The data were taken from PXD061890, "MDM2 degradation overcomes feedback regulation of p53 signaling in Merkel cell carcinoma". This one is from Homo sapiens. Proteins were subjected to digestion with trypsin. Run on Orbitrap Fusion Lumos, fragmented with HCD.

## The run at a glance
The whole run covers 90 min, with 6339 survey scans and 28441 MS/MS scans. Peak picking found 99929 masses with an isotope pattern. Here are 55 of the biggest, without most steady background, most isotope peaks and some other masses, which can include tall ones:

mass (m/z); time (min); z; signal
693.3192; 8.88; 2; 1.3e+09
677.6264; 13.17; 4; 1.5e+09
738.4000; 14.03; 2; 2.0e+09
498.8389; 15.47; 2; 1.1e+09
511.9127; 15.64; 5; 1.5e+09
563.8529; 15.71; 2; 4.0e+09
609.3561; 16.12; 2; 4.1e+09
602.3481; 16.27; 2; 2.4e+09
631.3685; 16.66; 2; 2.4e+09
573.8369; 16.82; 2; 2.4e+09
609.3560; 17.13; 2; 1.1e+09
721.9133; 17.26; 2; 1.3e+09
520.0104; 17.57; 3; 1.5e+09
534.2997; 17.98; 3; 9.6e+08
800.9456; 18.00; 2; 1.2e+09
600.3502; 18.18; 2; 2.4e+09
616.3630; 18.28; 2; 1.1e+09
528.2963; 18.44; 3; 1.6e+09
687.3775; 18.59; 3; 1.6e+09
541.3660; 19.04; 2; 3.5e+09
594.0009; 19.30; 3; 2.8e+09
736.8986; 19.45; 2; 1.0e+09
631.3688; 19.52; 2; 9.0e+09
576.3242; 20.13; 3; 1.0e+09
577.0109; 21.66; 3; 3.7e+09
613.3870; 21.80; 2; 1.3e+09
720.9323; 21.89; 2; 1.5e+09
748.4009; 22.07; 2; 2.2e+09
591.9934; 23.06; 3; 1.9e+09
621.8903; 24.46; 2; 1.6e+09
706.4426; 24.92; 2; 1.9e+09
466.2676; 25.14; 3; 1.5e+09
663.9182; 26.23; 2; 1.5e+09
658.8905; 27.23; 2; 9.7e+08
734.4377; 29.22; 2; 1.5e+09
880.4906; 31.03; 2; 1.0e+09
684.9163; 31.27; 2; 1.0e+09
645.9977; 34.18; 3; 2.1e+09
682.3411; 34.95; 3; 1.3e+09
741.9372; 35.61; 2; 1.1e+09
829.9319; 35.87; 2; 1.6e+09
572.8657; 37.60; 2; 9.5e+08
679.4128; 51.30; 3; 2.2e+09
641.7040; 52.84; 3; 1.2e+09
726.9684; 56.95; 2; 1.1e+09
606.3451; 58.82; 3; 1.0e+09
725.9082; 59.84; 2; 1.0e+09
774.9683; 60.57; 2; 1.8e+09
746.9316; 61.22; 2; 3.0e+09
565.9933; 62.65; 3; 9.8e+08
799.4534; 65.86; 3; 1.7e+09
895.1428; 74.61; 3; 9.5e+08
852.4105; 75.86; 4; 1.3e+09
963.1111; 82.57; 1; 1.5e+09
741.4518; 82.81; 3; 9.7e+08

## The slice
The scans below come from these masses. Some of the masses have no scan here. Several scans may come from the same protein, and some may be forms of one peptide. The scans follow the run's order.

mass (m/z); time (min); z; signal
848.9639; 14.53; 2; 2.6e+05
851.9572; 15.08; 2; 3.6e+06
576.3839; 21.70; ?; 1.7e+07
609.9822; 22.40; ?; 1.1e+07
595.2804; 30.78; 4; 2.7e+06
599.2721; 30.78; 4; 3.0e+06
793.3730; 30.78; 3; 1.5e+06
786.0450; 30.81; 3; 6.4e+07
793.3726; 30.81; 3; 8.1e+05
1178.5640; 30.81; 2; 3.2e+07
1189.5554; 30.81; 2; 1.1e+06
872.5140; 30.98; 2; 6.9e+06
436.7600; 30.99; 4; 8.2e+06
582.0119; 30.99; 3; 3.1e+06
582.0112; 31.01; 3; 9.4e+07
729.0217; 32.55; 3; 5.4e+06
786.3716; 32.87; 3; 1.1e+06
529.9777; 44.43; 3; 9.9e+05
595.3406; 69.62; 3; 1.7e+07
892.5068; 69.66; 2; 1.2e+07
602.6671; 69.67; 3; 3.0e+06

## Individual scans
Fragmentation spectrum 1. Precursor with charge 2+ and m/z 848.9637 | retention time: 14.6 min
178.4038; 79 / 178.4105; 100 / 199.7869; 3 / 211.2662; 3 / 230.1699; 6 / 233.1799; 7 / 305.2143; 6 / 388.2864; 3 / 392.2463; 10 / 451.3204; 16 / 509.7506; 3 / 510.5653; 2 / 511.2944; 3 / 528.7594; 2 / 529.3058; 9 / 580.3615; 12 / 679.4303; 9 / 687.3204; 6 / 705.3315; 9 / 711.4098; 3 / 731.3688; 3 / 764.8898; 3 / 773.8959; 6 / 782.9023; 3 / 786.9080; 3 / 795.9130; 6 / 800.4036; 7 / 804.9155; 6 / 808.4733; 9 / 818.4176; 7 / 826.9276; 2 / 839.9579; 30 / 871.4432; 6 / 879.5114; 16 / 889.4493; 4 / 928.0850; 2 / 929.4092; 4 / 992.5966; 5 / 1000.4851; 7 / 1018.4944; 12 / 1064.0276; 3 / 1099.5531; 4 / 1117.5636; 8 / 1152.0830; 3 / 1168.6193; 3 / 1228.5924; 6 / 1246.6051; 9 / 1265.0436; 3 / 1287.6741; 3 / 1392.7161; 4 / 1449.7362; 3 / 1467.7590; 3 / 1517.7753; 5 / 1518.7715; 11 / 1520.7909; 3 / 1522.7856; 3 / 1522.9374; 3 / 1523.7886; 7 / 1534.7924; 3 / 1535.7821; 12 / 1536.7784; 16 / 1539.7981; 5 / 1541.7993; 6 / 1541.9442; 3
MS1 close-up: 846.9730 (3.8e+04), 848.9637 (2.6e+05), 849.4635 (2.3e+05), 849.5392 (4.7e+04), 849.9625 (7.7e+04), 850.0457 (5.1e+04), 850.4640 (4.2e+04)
Explained peaks:
m/z 451.32: y1
m/z 580.36: y2
m/z 679.43: y3
m/z 808.47: y4
m/z 879.51: y5
m/z 992.60: y6
m/z 392.25: b1
m/z 705.33: b3
m/z 818.42: b4
m/z 889.45: b5
m/z 1018.49: b6
m/z 509.75: b6 2+
m/z 1117.56: b7
m/z 1246.61: b8
m/z 1287.67: y8-H2O
m/z 687.32: b3-H2O
m/z 800.40: b4-H2O
m/z 871.44: b5-H2O
m/z 1000.49: b6-H2O
m/z 1099.55: b7-H2O
m/z 1228.59: b8-H2O
m/z 839.96: precursor-H2O 2+
m/z 305.21: tag ion
Ranking:
#1 [+304.2071]-SH[+15.9949]C[+57.0215]IAEVEK[+304.2071] (likely)

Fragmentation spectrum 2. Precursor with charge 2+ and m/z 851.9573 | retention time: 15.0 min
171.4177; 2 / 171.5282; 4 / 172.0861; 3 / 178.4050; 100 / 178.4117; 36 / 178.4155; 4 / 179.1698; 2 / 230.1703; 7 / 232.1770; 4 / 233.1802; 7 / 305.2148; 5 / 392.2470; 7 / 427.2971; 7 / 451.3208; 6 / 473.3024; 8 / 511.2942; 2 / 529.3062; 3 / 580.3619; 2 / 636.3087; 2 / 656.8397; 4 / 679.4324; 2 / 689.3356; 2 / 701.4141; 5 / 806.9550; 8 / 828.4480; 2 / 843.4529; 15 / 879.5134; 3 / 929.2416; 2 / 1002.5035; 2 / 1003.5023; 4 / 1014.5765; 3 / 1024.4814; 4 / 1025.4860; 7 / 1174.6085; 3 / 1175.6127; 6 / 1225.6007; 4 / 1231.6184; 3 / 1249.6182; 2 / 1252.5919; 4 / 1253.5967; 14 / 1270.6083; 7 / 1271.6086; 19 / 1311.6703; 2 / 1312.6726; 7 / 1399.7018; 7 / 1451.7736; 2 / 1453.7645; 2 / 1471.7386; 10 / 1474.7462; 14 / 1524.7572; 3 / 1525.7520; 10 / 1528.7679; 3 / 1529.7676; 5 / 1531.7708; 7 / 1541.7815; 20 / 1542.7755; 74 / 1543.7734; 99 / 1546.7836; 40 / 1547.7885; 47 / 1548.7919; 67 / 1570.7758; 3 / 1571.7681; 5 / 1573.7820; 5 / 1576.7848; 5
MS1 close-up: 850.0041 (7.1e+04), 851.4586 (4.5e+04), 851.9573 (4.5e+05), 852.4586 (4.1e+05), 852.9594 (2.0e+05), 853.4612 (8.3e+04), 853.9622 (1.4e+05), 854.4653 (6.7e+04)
Explained peaks: none
Ranking: no confident match

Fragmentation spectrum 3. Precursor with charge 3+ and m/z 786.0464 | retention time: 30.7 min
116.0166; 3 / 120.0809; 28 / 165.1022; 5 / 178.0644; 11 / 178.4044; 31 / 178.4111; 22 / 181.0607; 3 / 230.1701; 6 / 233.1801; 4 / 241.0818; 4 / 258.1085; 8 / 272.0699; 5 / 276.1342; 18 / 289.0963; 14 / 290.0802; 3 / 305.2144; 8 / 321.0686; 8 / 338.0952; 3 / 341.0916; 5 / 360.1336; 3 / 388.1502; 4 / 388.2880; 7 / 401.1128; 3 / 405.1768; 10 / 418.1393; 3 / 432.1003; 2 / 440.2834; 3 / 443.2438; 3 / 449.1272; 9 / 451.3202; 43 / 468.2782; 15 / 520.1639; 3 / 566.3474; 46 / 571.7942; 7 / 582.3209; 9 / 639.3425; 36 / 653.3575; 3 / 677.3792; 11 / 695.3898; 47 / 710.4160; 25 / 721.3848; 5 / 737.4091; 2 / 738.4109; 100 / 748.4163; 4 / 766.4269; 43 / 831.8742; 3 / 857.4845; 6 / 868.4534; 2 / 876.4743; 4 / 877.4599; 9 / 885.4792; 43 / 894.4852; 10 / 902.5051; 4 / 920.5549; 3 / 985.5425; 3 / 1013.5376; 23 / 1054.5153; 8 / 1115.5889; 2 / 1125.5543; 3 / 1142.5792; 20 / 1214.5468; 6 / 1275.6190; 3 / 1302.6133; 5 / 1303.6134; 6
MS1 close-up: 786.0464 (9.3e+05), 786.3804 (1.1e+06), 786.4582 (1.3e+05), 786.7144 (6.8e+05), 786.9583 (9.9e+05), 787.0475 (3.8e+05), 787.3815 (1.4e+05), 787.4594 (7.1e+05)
Explained peaks:
m/z 451.32: y1
m/z 566.35: y2
m/z 695.39: y3
m/z 766.43: y4
m/z 894.49: y5
m/z 1054.52: y6
m/z 1214.55: y7
m/z 468.28: b1
m/z 582.32: b2
m/z 639.34: b3
m/z 738.41: b4
m/z 885.48: b5
m/z 1013.54: b6
m/z 1142.58: b7
m/z 1302.61: b8
m/z 677.38: y3-H2O
m/z 748.42: y4-H2O
m/z 876.47: y5-H2O
m/z 877.46: y5-NH3
m/z 721.38: b4-NH3
m/z 868.45: b5-NH3
m/z 1125.55: b7-NH3
m/z 440.28: a1
m/z 710.42: a4
m/z 857.48: a5
m/z 985.54: a6
m/z 258.11: int. QE
m/z 272.07: int. EC[+57.0215]-H2O
m/z 276.13: int. FQ
m/z 289.10: int. C[+57.0215]Q
m/z 290.08: int. EC[+57.0215]
m/z 321.07: int. C[+57.0215]C[+57.0215]
m/z 360.13: int. C[+57.0215]QA
m/z 405.18: int. FQE
m/z 418.14: int. QEC[+57.0215]
m/z 449.13: int. C[+57.0215]C[+57.0215]Q
m/z 520.16: int. C[+57.0215]C[+57.0215]QA
m/z 120.08: Imm-F
m/z 305.21: tag ion
m/z 1303.61: b8 isotope
Ranking:
#1 [+304.2071]-YNGVFQEC[+57.0215]C[+57.0215]QAEDK[+304.2071] (near certain)

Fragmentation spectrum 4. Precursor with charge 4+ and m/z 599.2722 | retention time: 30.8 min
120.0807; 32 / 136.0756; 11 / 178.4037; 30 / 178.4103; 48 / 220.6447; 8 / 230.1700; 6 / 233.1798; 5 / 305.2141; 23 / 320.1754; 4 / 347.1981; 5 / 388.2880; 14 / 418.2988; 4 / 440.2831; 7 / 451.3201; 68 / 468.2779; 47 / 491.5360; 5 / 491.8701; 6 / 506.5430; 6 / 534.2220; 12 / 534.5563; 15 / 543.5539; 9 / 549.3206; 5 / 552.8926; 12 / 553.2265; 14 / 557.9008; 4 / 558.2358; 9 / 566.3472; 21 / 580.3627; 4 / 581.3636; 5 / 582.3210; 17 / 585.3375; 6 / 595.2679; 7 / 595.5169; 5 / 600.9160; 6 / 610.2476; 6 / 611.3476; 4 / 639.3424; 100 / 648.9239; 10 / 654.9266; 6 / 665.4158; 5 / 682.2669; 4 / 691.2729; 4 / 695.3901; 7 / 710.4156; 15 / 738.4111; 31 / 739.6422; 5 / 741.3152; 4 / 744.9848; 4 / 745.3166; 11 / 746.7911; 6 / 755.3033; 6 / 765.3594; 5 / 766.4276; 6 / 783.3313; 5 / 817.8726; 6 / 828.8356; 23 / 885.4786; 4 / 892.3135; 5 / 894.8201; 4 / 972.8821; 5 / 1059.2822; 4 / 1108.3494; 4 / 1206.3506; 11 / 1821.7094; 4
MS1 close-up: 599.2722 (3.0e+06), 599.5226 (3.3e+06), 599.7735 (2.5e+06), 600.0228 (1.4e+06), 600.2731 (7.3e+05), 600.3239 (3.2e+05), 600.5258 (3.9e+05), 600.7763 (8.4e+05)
Against scan 3, this peptide measures about 37.94 Da heavier. Recurring here: that scan's b2, b3, b4, b5, y1, y2, y3 and y4.
Explained peaks:
m/z 451.32: y1
m/z 566.35: y2
m/z 695.39: y3
m/z 766.43: y4
m/z 691.27: y8 2+
m/z 755.30: y9 2+
m/z 828.84: y10 2+
m/z 468.28: b1
m/z 582.32: b2
m/z 639.34: b3
m/z 738.41: b4
m/z 885.48: b5
m/z 549.32: y2-NH3
m/z 682.27: y8-H2O 2+
m/z 746.79: y9-NH3 2+
m/z 440.28: a1
m/z 611.35: a3
m/z 710.42: a4
m/z 120.08: Imm-F
m/z 136.08: Imm-Y
m/z 305.21: tag ion
Ranking:
#1 [+304.2071]-YNGVFQEC[+57.0215]C[+57.0215]QAEDK[+304.2071] and a calcium ion in place of two protons (+37.947 Da), position not fixed by the fragments (very likely)

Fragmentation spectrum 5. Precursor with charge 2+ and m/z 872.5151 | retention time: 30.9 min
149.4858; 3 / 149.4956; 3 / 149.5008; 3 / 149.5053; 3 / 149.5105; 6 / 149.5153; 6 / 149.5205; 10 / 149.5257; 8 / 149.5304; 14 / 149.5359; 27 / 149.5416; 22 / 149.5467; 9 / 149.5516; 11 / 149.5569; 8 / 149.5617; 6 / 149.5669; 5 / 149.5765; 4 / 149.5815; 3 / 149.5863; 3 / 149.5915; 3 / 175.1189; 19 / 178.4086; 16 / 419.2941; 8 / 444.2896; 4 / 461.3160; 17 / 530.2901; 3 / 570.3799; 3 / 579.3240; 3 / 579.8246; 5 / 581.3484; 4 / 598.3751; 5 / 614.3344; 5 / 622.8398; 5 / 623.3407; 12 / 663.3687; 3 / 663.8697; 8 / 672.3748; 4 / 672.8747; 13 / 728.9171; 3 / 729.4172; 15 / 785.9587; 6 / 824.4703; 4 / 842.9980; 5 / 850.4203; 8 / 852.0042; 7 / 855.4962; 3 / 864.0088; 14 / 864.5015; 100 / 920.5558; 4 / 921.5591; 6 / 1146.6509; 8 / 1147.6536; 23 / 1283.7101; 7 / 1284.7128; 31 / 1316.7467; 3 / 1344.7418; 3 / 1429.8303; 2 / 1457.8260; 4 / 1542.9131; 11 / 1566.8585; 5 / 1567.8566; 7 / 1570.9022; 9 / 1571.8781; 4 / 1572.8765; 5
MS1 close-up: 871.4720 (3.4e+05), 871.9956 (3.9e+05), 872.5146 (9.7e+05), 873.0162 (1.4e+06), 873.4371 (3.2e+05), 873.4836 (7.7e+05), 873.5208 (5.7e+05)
Explained peaks:
m/z 175.12: y1
m/z 920.56: y8
m/z 1146.65: y10
m/z 1283.71: y11
m/z 461.32: b1
m/z 598.38: b2
m/z 824.47: b4
m/z 579.32: b7 2+
m/z 622.84: b8 2+
m/z 672.37: b9 2+
m/z 728.92: b10 2+
m/z 581.35: b2-NH3
m/z 663.37: b9-H2O 2+
m/z 570.38: a2
m/z 864.01: precursor-NH3 2+
Ranking:
#1 [+304.2071]-RHPEYAVSVLLR (near certain)

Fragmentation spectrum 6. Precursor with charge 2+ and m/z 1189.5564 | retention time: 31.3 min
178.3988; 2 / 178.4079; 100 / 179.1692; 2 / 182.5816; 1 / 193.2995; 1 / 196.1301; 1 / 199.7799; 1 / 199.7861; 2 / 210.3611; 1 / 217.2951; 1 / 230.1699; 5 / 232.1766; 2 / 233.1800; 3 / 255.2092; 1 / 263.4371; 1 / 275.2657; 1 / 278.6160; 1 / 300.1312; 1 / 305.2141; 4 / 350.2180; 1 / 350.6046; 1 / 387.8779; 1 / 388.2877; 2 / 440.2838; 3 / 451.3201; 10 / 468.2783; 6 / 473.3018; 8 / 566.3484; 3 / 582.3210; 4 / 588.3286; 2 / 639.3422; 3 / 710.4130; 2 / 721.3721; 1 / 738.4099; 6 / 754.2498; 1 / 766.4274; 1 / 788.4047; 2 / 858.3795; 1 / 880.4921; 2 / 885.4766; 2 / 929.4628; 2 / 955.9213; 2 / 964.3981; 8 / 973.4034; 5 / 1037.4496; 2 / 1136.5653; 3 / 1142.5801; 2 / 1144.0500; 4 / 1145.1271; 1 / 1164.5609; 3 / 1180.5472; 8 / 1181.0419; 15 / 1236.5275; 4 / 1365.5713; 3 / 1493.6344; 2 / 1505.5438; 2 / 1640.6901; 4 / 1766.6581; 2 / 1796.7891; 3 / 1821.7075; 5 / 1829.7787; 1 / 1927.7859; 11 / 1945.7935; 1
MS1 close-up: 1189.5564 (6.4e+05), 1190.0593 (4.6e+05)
Against scan 3, the neutral mass is about 21.98 Da heavier. Shared peaks include scan 3's b1, b2, b3, b4, b5, b7, y1 and y2. Moved by the same mass: scan 3's y4 to 788.40, y7 to 1236.53.
Explained peaks:
m/z 451.32: y1
m/z 566.35: y2
m/z 788.40: y4
m/z 1236.53: y7
m/z 1365.57: y8
m/z 1493.63: y9
m/z 1640.69: y10
m/z 1796.79: y12
m/z 955.92: y13 2+
m/z 468.28: b1
m/z 582.32: b2
m/z 639.34: b3
m/z 738.41: b4
m/z 885.48: b5
m/z 1142.58: b7
m/z 1927.79: b13
m/z 440.28: a1
m/z 710.41: a4
m/z 1180.55: precursor-H2O 2+
m/z 1181.04: precursor-NH3 2+
m/z 305.21: tag ion
Ranking:
#1 [+304.2071]-YNGVFQEC[+57.0215]C[+57.0215]QAEDK[+304.2071] plus a sodium ion in place of a proton (+21.982 Da), site not determined (very likely)

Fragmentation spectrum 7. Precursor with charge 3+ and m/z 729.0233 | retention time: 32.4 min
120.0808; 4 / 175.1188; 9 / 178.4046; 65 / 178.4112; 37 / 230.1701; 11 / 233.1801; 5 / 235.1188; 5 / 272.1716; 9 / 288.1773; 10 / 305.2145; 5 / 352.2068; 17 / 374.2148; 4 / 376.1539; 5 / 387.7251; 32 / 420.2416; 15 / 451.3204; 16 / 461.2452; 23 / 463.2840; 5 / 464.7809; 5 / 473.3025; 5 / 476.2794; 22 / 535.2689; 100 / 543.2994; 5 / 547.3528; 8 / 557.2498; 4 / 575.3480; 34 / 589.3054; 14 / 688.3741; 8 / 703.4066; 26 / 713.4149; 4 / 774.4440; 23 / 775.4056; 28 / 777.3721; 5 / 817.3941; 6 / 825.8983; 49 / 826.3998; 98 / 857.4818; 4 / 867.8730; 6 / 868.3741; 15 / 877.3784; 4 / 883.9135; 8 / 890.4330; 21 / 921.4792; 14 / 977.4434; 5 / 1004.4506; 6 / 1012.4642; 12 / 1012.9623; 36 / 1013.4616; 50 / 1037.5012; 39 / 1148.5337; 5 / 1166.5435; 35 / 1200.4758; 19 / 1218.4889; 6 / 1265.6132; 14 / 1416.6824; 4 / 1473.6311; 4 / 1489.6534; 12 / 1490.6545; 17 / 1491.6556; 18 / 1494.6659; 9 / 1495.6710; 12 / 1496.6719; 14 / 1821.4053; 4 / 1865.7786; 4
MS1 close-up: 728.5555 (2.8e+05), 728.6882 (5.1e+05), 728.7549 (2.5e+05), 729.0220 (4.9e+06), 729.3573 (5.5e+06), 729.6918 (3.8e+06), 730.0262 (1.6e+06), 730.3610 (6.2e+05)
Explained peaks: none
Ranking: none found

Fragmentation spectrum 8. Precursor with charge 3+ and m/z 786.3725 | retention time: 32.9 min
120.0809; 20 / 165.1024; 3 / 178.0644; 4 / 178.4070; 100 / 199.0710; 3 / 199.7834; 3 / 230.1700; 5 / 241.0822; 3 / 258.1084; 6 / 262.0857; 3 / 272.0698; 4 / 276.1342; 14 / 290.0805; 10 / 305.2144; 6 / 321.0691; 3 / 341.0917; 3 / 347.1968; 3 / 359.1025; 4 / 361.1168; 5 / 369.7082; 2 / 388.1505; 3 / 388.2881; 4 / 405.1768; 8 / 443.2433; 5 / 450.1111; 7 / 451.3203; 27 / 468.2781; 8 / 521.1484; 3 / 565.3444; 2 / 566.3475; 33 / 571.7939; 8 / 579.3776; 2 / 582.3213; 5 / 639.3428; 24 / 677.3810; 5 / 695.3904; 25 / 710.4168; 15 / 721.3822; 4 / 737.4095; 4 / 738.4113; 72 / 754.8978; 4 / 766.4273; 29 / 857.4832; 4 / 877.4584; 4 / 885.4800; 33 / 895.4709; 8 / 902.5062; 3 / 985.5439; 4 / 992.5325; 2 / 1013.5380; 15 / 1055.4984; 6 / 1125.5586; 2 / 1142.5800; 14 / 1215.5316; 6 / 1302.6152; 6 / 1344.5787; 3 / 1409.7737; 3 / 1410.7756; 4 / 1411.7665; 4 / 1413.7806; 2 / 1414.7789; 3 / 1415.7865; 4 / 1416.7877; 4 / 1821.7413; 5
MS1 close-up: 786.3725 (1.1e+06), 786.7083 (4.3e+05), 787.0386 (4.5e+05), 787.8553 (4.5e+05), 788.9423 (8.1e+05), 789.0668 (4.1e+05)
Compared with scan 3, this peptide measures about 0.98 Da heavier. Recurring here: scan 3's b5, b6, b7, b8, y1, y2, y3 and y4. Moved by the same mass: that scan's y5 to 895.47, y6 to 1055.50, y7 to 1215.53.
Explained peaks:
m/z 451.32: y1
m/z 566.35: y2
m/z 695.39: y3
m/z 766.43: y4
m/z 895.47: y5
m/z 1055.50: y6
m/z 1215.53: y7
m/z 1344.58: y8
m/z 468.28: b1
m/z 582.32: b2
m/z 639.34: b3
m/z 738.41: b4
m/z 885.48: b5
m/z 1013.54: b6
m/z 1142.58: b7
m/z 1302.62: b8
m/z 677.38: y3-H2O
m/z 877.46: y5-H2O
m/z 721.38: b4-NH3
m/z 1125.56: b7-NH3
m/z 710.42: a4
m/z 857.48: a5
m/z 985.54: a6
m/z 258.11: int. QE
m/z 262.09: int. EC[+57.0215]-CO
m/z 272.07: int. EC[+57.0215]-H2O
m/z 276.13: int. FQ
m/z 290.08: int. EC[+57.0215]
m/z 321.07: int. C[+57.0215]C[+57.0215]
m/z 361.12: int. C[+57.0215]Q[+0.9840]A
m/z 405.18: int. FQE
m/z 450.11: int. EC[+57.0215]C[+57.0215]
m/z 521.15: int. C[+57.0215]C[+57.0215]Q[+0.9840]A
m/z 120.08: Imm-F
m/z 305.21: tag ion
Ranking:
#1 [+304.2071]-YNGVFQEC[+57.0215]C[+57.0215]Q[+0.9840]AEDK[+304.2071] (near certain)

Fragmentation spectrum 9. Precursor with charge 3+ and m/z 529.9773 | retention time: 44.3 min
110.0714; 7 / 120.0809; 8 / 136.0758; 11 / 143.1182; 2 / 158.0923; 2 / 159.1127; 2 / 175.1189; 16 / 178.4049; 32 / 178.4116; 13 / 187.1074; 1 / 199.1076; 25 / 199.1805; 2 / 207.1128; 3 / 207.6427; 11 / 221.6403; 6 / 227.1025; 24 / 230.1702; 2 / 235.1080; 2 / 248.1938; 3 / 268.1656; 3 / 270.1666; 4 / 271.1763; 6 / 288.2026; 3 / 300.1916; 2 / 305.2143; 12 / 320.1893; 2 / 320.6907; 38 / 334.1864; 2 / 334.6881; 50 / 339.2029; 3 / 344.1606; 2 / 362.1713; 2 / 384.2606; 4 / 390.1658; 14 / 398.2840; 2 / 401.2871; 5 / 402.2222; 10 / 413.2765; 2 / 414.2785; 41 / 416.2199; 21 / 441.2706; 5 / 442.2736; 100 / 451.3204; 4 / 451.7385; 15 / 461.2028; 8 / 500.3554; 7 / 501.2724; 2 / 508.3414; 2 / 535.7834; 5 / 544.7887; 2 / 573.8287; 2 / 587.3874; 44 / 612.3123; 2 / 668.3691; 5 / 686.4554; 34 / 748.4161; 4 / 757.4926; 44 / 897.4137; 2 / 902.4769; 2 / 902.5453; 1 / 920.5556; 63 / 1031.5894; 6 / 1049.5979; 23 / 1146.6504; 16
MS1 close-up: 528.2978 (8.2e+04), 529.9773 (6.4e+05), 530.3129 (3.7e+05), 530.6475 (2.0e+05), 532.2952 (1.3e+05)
Relative to scan 5, this peptide measures about 156.11 Da lighter. The peaks in common include that scan's y1, y8 and y10. Shifted by that mass, divided by the ion's charge: that scan's b2 to 442.27 (b1 here), b4 to 668.37 (b3 here), b7 2+ to 501.27 (b6 2+ here), b8 2+ to 544.79 (b7 2+ here).
Explained peaks:
m/z 175.12: y1
m/z 288.20: y2
m/z 401.29: y3
m/z 500.36: y4
m/z 587.39: y5
m/z 686.46: y6
m/z 757.49: y7
m/z 920.56: y8
m/z 1049.60: y9
m/z 1146.65: y10
m/z 573.83: y10 2+
m/z 442.27: b1
m/z 221.64: b1 2+
m/z 270.17: b2 2+
m/z 668.37: b3
m/z 334.69: b3 2+
m/z 416.22: b4 2+
m/z 902.48: b5
m/z 451.74: b5 2+
m/z 501.27: b6 2+
m/z 544.79: b7 2+
m/z 158.09: y1-NH3
m/z 271.18: y2-NH3
m/z 384.26: y3-NH3
m/z 902.55: y8-H2O
m/z 1031.59: y9-H2O
m/z 535.78: b7-H2O 2+
m/z 414.28: a1
m/z 159.11: int. VS-CO
m/z 187.11: int. VS
m/z 199.11: int. PE-CO
m/z 207.11: int. YA-CO
m/z 227.10: int. PE
m/z 235.11: int. YA
m/z 300.19: int. SVL
m/z 390.17: int. PEY
m/z 413.28: int. SVLL
m/z 461.20: int. PEYA
m/z 110.07: Imm-H
m/z 136.08: Imm-Y
m/z 305.21: tag ion
Ranking:
#1 [+304.2071]-HPEYAVSVLLR (near certain)

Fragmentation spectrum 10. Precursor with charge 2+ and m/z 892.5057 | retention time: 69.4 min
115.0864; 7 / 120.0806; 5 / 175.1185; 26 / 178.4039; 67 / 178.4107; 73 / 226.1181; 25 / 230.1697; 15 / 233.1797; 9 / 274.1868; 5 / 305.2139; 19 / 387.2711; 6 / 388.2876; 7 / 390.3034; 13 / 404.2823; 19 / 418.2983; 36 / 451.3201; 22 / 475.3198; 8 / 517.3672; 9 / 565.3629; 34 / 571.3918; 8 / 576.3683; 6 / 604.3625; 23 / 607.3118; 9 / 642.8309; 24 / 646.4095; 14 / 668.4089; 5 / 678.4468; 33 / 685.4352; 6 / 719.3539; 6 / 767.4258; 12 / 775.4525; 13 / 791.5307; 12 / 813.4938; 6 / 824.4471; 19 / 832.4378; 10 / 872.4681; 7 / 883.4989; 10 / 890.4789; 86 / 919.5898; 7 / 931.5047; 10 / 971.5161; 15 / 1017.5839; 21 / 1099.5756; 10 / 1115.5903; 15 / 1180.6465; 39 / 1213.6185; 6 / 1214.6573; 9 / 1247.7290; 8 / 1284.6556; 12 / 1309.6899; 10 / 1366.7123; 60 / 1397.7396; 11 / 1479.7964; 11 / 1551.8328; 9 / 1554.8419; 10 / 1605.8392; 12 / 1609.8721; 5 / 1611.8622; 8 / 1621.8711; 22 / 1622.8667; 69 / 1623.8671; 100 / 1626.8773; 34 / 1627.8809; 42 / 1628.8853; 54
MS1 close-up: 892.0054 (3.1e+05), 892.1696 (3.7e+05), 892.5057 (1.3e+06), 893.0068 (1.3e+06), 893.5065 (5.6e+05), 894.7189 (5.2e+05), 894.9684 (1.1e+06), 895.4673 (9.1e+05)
Explained peaks:
m/z 175.12: y1
m/z 274.19: y2
m/z 387.27: y3
m/z 571.39: y5
m/z 685.44: y6
m/z 813.49: y7
m/z 1017.58: y9
m/z 1180.65: y10
m/z 1309.69: y11
m/z 1366.71: y12
m/z 418.30: b1
m/z 475.32: b2
m/z 604.36: b3
m/z 767.43: b4
m/z 824.45: b5
m/z 971.52: b6
m/z 1099.58: b7
m/z 1213.62: b8
m/z 1284.66: b9
m/z 1397.74: b10
m/z 668.41: y6-NH3
m/z 390.30: a1
m/z 576.37: a3
m/z 883.50: precursor-H2O 2+
m/z 120.08: Imm-F
m/z 305.21: tag ion
Ranking:
#1 [+304.2071]-LGEYGFQNALIVR (near certain)

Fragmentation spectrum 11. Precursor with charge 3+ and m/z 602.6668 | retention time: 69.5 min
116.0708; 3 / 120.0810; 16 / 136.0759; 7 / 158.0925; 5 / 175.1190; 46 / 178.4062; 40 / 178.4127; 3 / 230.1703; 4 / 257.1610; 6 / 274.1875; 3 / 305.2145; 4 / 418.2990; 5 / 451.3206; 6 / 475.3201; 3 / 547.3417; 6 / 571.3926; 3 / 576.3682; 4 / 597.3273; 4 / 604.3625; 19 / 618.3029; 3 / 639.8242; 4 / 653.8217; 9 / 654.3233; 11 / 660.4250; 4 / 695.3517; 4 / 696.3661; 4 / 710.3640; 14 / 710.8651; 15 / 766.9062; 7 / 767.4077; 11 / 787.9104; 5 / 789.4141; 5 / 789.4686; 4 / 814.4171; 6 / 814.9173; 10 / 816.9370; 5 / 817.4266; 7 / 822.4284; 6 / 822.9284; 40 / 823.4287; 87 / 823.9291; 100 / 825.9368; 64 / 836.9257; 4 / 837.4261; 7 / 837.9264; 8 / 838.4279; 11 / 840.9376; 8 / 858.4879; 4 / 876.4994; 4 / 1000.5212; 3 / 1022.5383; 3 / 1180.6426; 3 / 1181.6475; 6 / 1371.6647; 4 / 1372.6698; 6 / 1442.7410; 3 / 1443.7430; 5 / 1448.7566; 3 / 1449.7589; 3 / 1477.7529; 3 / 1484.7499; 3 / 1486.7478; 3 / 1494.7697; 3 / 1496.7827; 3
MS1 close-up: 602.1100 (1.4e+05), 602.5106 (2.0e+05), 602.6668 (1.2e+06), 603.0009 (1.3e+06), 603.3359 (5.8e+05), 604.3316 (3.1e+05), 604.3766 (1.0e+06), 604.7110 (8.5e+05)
Compared with scan 10, the neutral mass is about 21.98 Da heavier. Recurring here: that scan's b1, b2, y1, y2, y5 and y10. Shifted by that mass: scan 10's b4 to 789.41.
Explained peaks:
m/z 175.12: y1
m/z 274.19: y2
m/z 571.39: y5
m/z 1180.64: y10
m/z 418.30: b1
m/z 475.32: b2
m/z 789.41: b4
m/z 158.09: y1-NH3
m/z 257.16: y2-NH3
m/z 1371.66: y12-NH3
m/z 120.08: Imm-F
m/z 136.08: Imm-Y
m/z 305.21: tag ion
m/z 1372.67: y12-NH3 isotope
Ranking:
#1 [+304.2071]-LGEYGFQNALIVR + a sodium ion in place of a proton (+21.982 Da) (site open) (likely)

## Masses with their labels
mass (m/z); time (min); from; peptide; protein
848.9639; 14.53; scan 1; [+304.2071]-SH[+15.9949]C[+57.0215]IAEVEK[+304.2071] (uncertain); ALB of Bos taurus, a contaminant, if the peptide is right
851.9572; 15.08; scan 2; unknown; -
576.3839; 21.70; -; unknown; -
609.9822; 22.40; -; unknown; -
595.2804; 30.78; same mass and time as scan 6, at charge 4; [+304.2071]-YNGVFQEC[+57.0215]C[+57.0215]QAEDK[+304.2071] plus a sodium ion in place of a proton (+21.982 Da), site not determined; ALB of Bos taurus, a contaminant
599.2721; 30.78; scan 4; [+304.2071]-YNGVFQEC[+57.0215]C[+57.0215]QAEDK[+304.2071] plus a calcium ion in place of two protons (+37.947 Da), site not determined; ALB of Bos taurus, a contaminant
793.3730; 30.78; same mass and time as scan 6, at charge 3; [+304.2071]-YNGVFQEC[+57.0215]C[+57.0215]QAEDK[+304.2071] with a sodium ion in place of a proton (+21.982 Da); the site is not settled; ALB of Bos taurus, a contaminant
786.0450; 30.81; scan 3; [+304.2071]-YNGVFQEC[+57.0215]C[+57.0215]QAEDK[+304.2071]; ALB of Bos taurus, a contaminant
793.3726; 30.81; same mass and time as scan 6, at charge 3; [+304.2071]-YNGVFQEC[+57.0215]C[+57.0215]QAEDK[+304.2071] with a sodium ion in place of a proton (+21.982 Da) (unlocalised); ALB of Bos taurus, a contaminant
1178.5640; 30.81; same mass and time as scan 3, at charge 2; [+304.2071]-YNGVFQEC[+57.0215]C[+57.0215]QAEDK[+304.2071]; ALB of Bos taurus, a contaminant
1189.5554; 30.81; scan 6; [+304.2071]-YNGVFQEC[+57.0215]C[+57.0215]QAEDK[+304.2071], carrying a sodium ion in place of a proton (+21.982 Da) at an undetermined site; ALB of Bos taurus, a contaminant
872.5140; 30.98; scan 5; [+304.2071]-RHPEYAVSVLLR; ALB of Bos taurus, a contaminant
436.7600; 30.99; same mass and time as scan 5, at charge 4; [+304.2071]-RHPEYAVSVLLR; ALB of Bos taurus, a contaminant
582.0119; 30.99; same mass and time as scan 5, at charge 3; [+304.2071]-RHPEYAVSVLLR; ALB of Bos taurus, a contaminant
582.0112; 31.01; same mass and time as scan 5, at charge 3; [+304.2071]-RHPEYAVSVLLR; ALB of Bos taurus, a contaminant
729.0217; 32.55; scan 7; unknown; -
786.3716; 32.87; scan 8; [+304.2071]-YNGVFQEC[+57.0215]C[+57.0215]Q[+0.9840]AEDK[+304.2071]; ALB of Bos taurus, a contaminant
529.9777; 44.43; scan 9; [+304.2071]-HPEYAVSVLLR; ALB of Bos taurus, a contaminant
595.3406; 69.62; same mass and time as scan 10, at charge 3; [+304.2071]-LGEYGFQNALIVR; ALB of Bos taurus, a contaminant
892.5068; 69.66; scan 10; [+304.2071]-LGEYGFQNALIVR; ALB of Bos taurus, a contaminant
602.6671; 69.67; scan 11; [+304.2071]-LGEYGFQNALIVR with a sodium ion in place of a proton (+21.982 Da) (unlocalised) (uncertain); ALB of Bos taurus, a contaminant, if the peptide is right

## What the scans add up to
- Scans 3, 4, 5, 6, 8, 9 and 10: 4 peptides of Albumin (ALB, P02769, Bos taurus), a common contaminant. These scans cover residues 184-197, 360-371 and 421-433 of its 607 residues. Scans 1 and 11 may belong here too.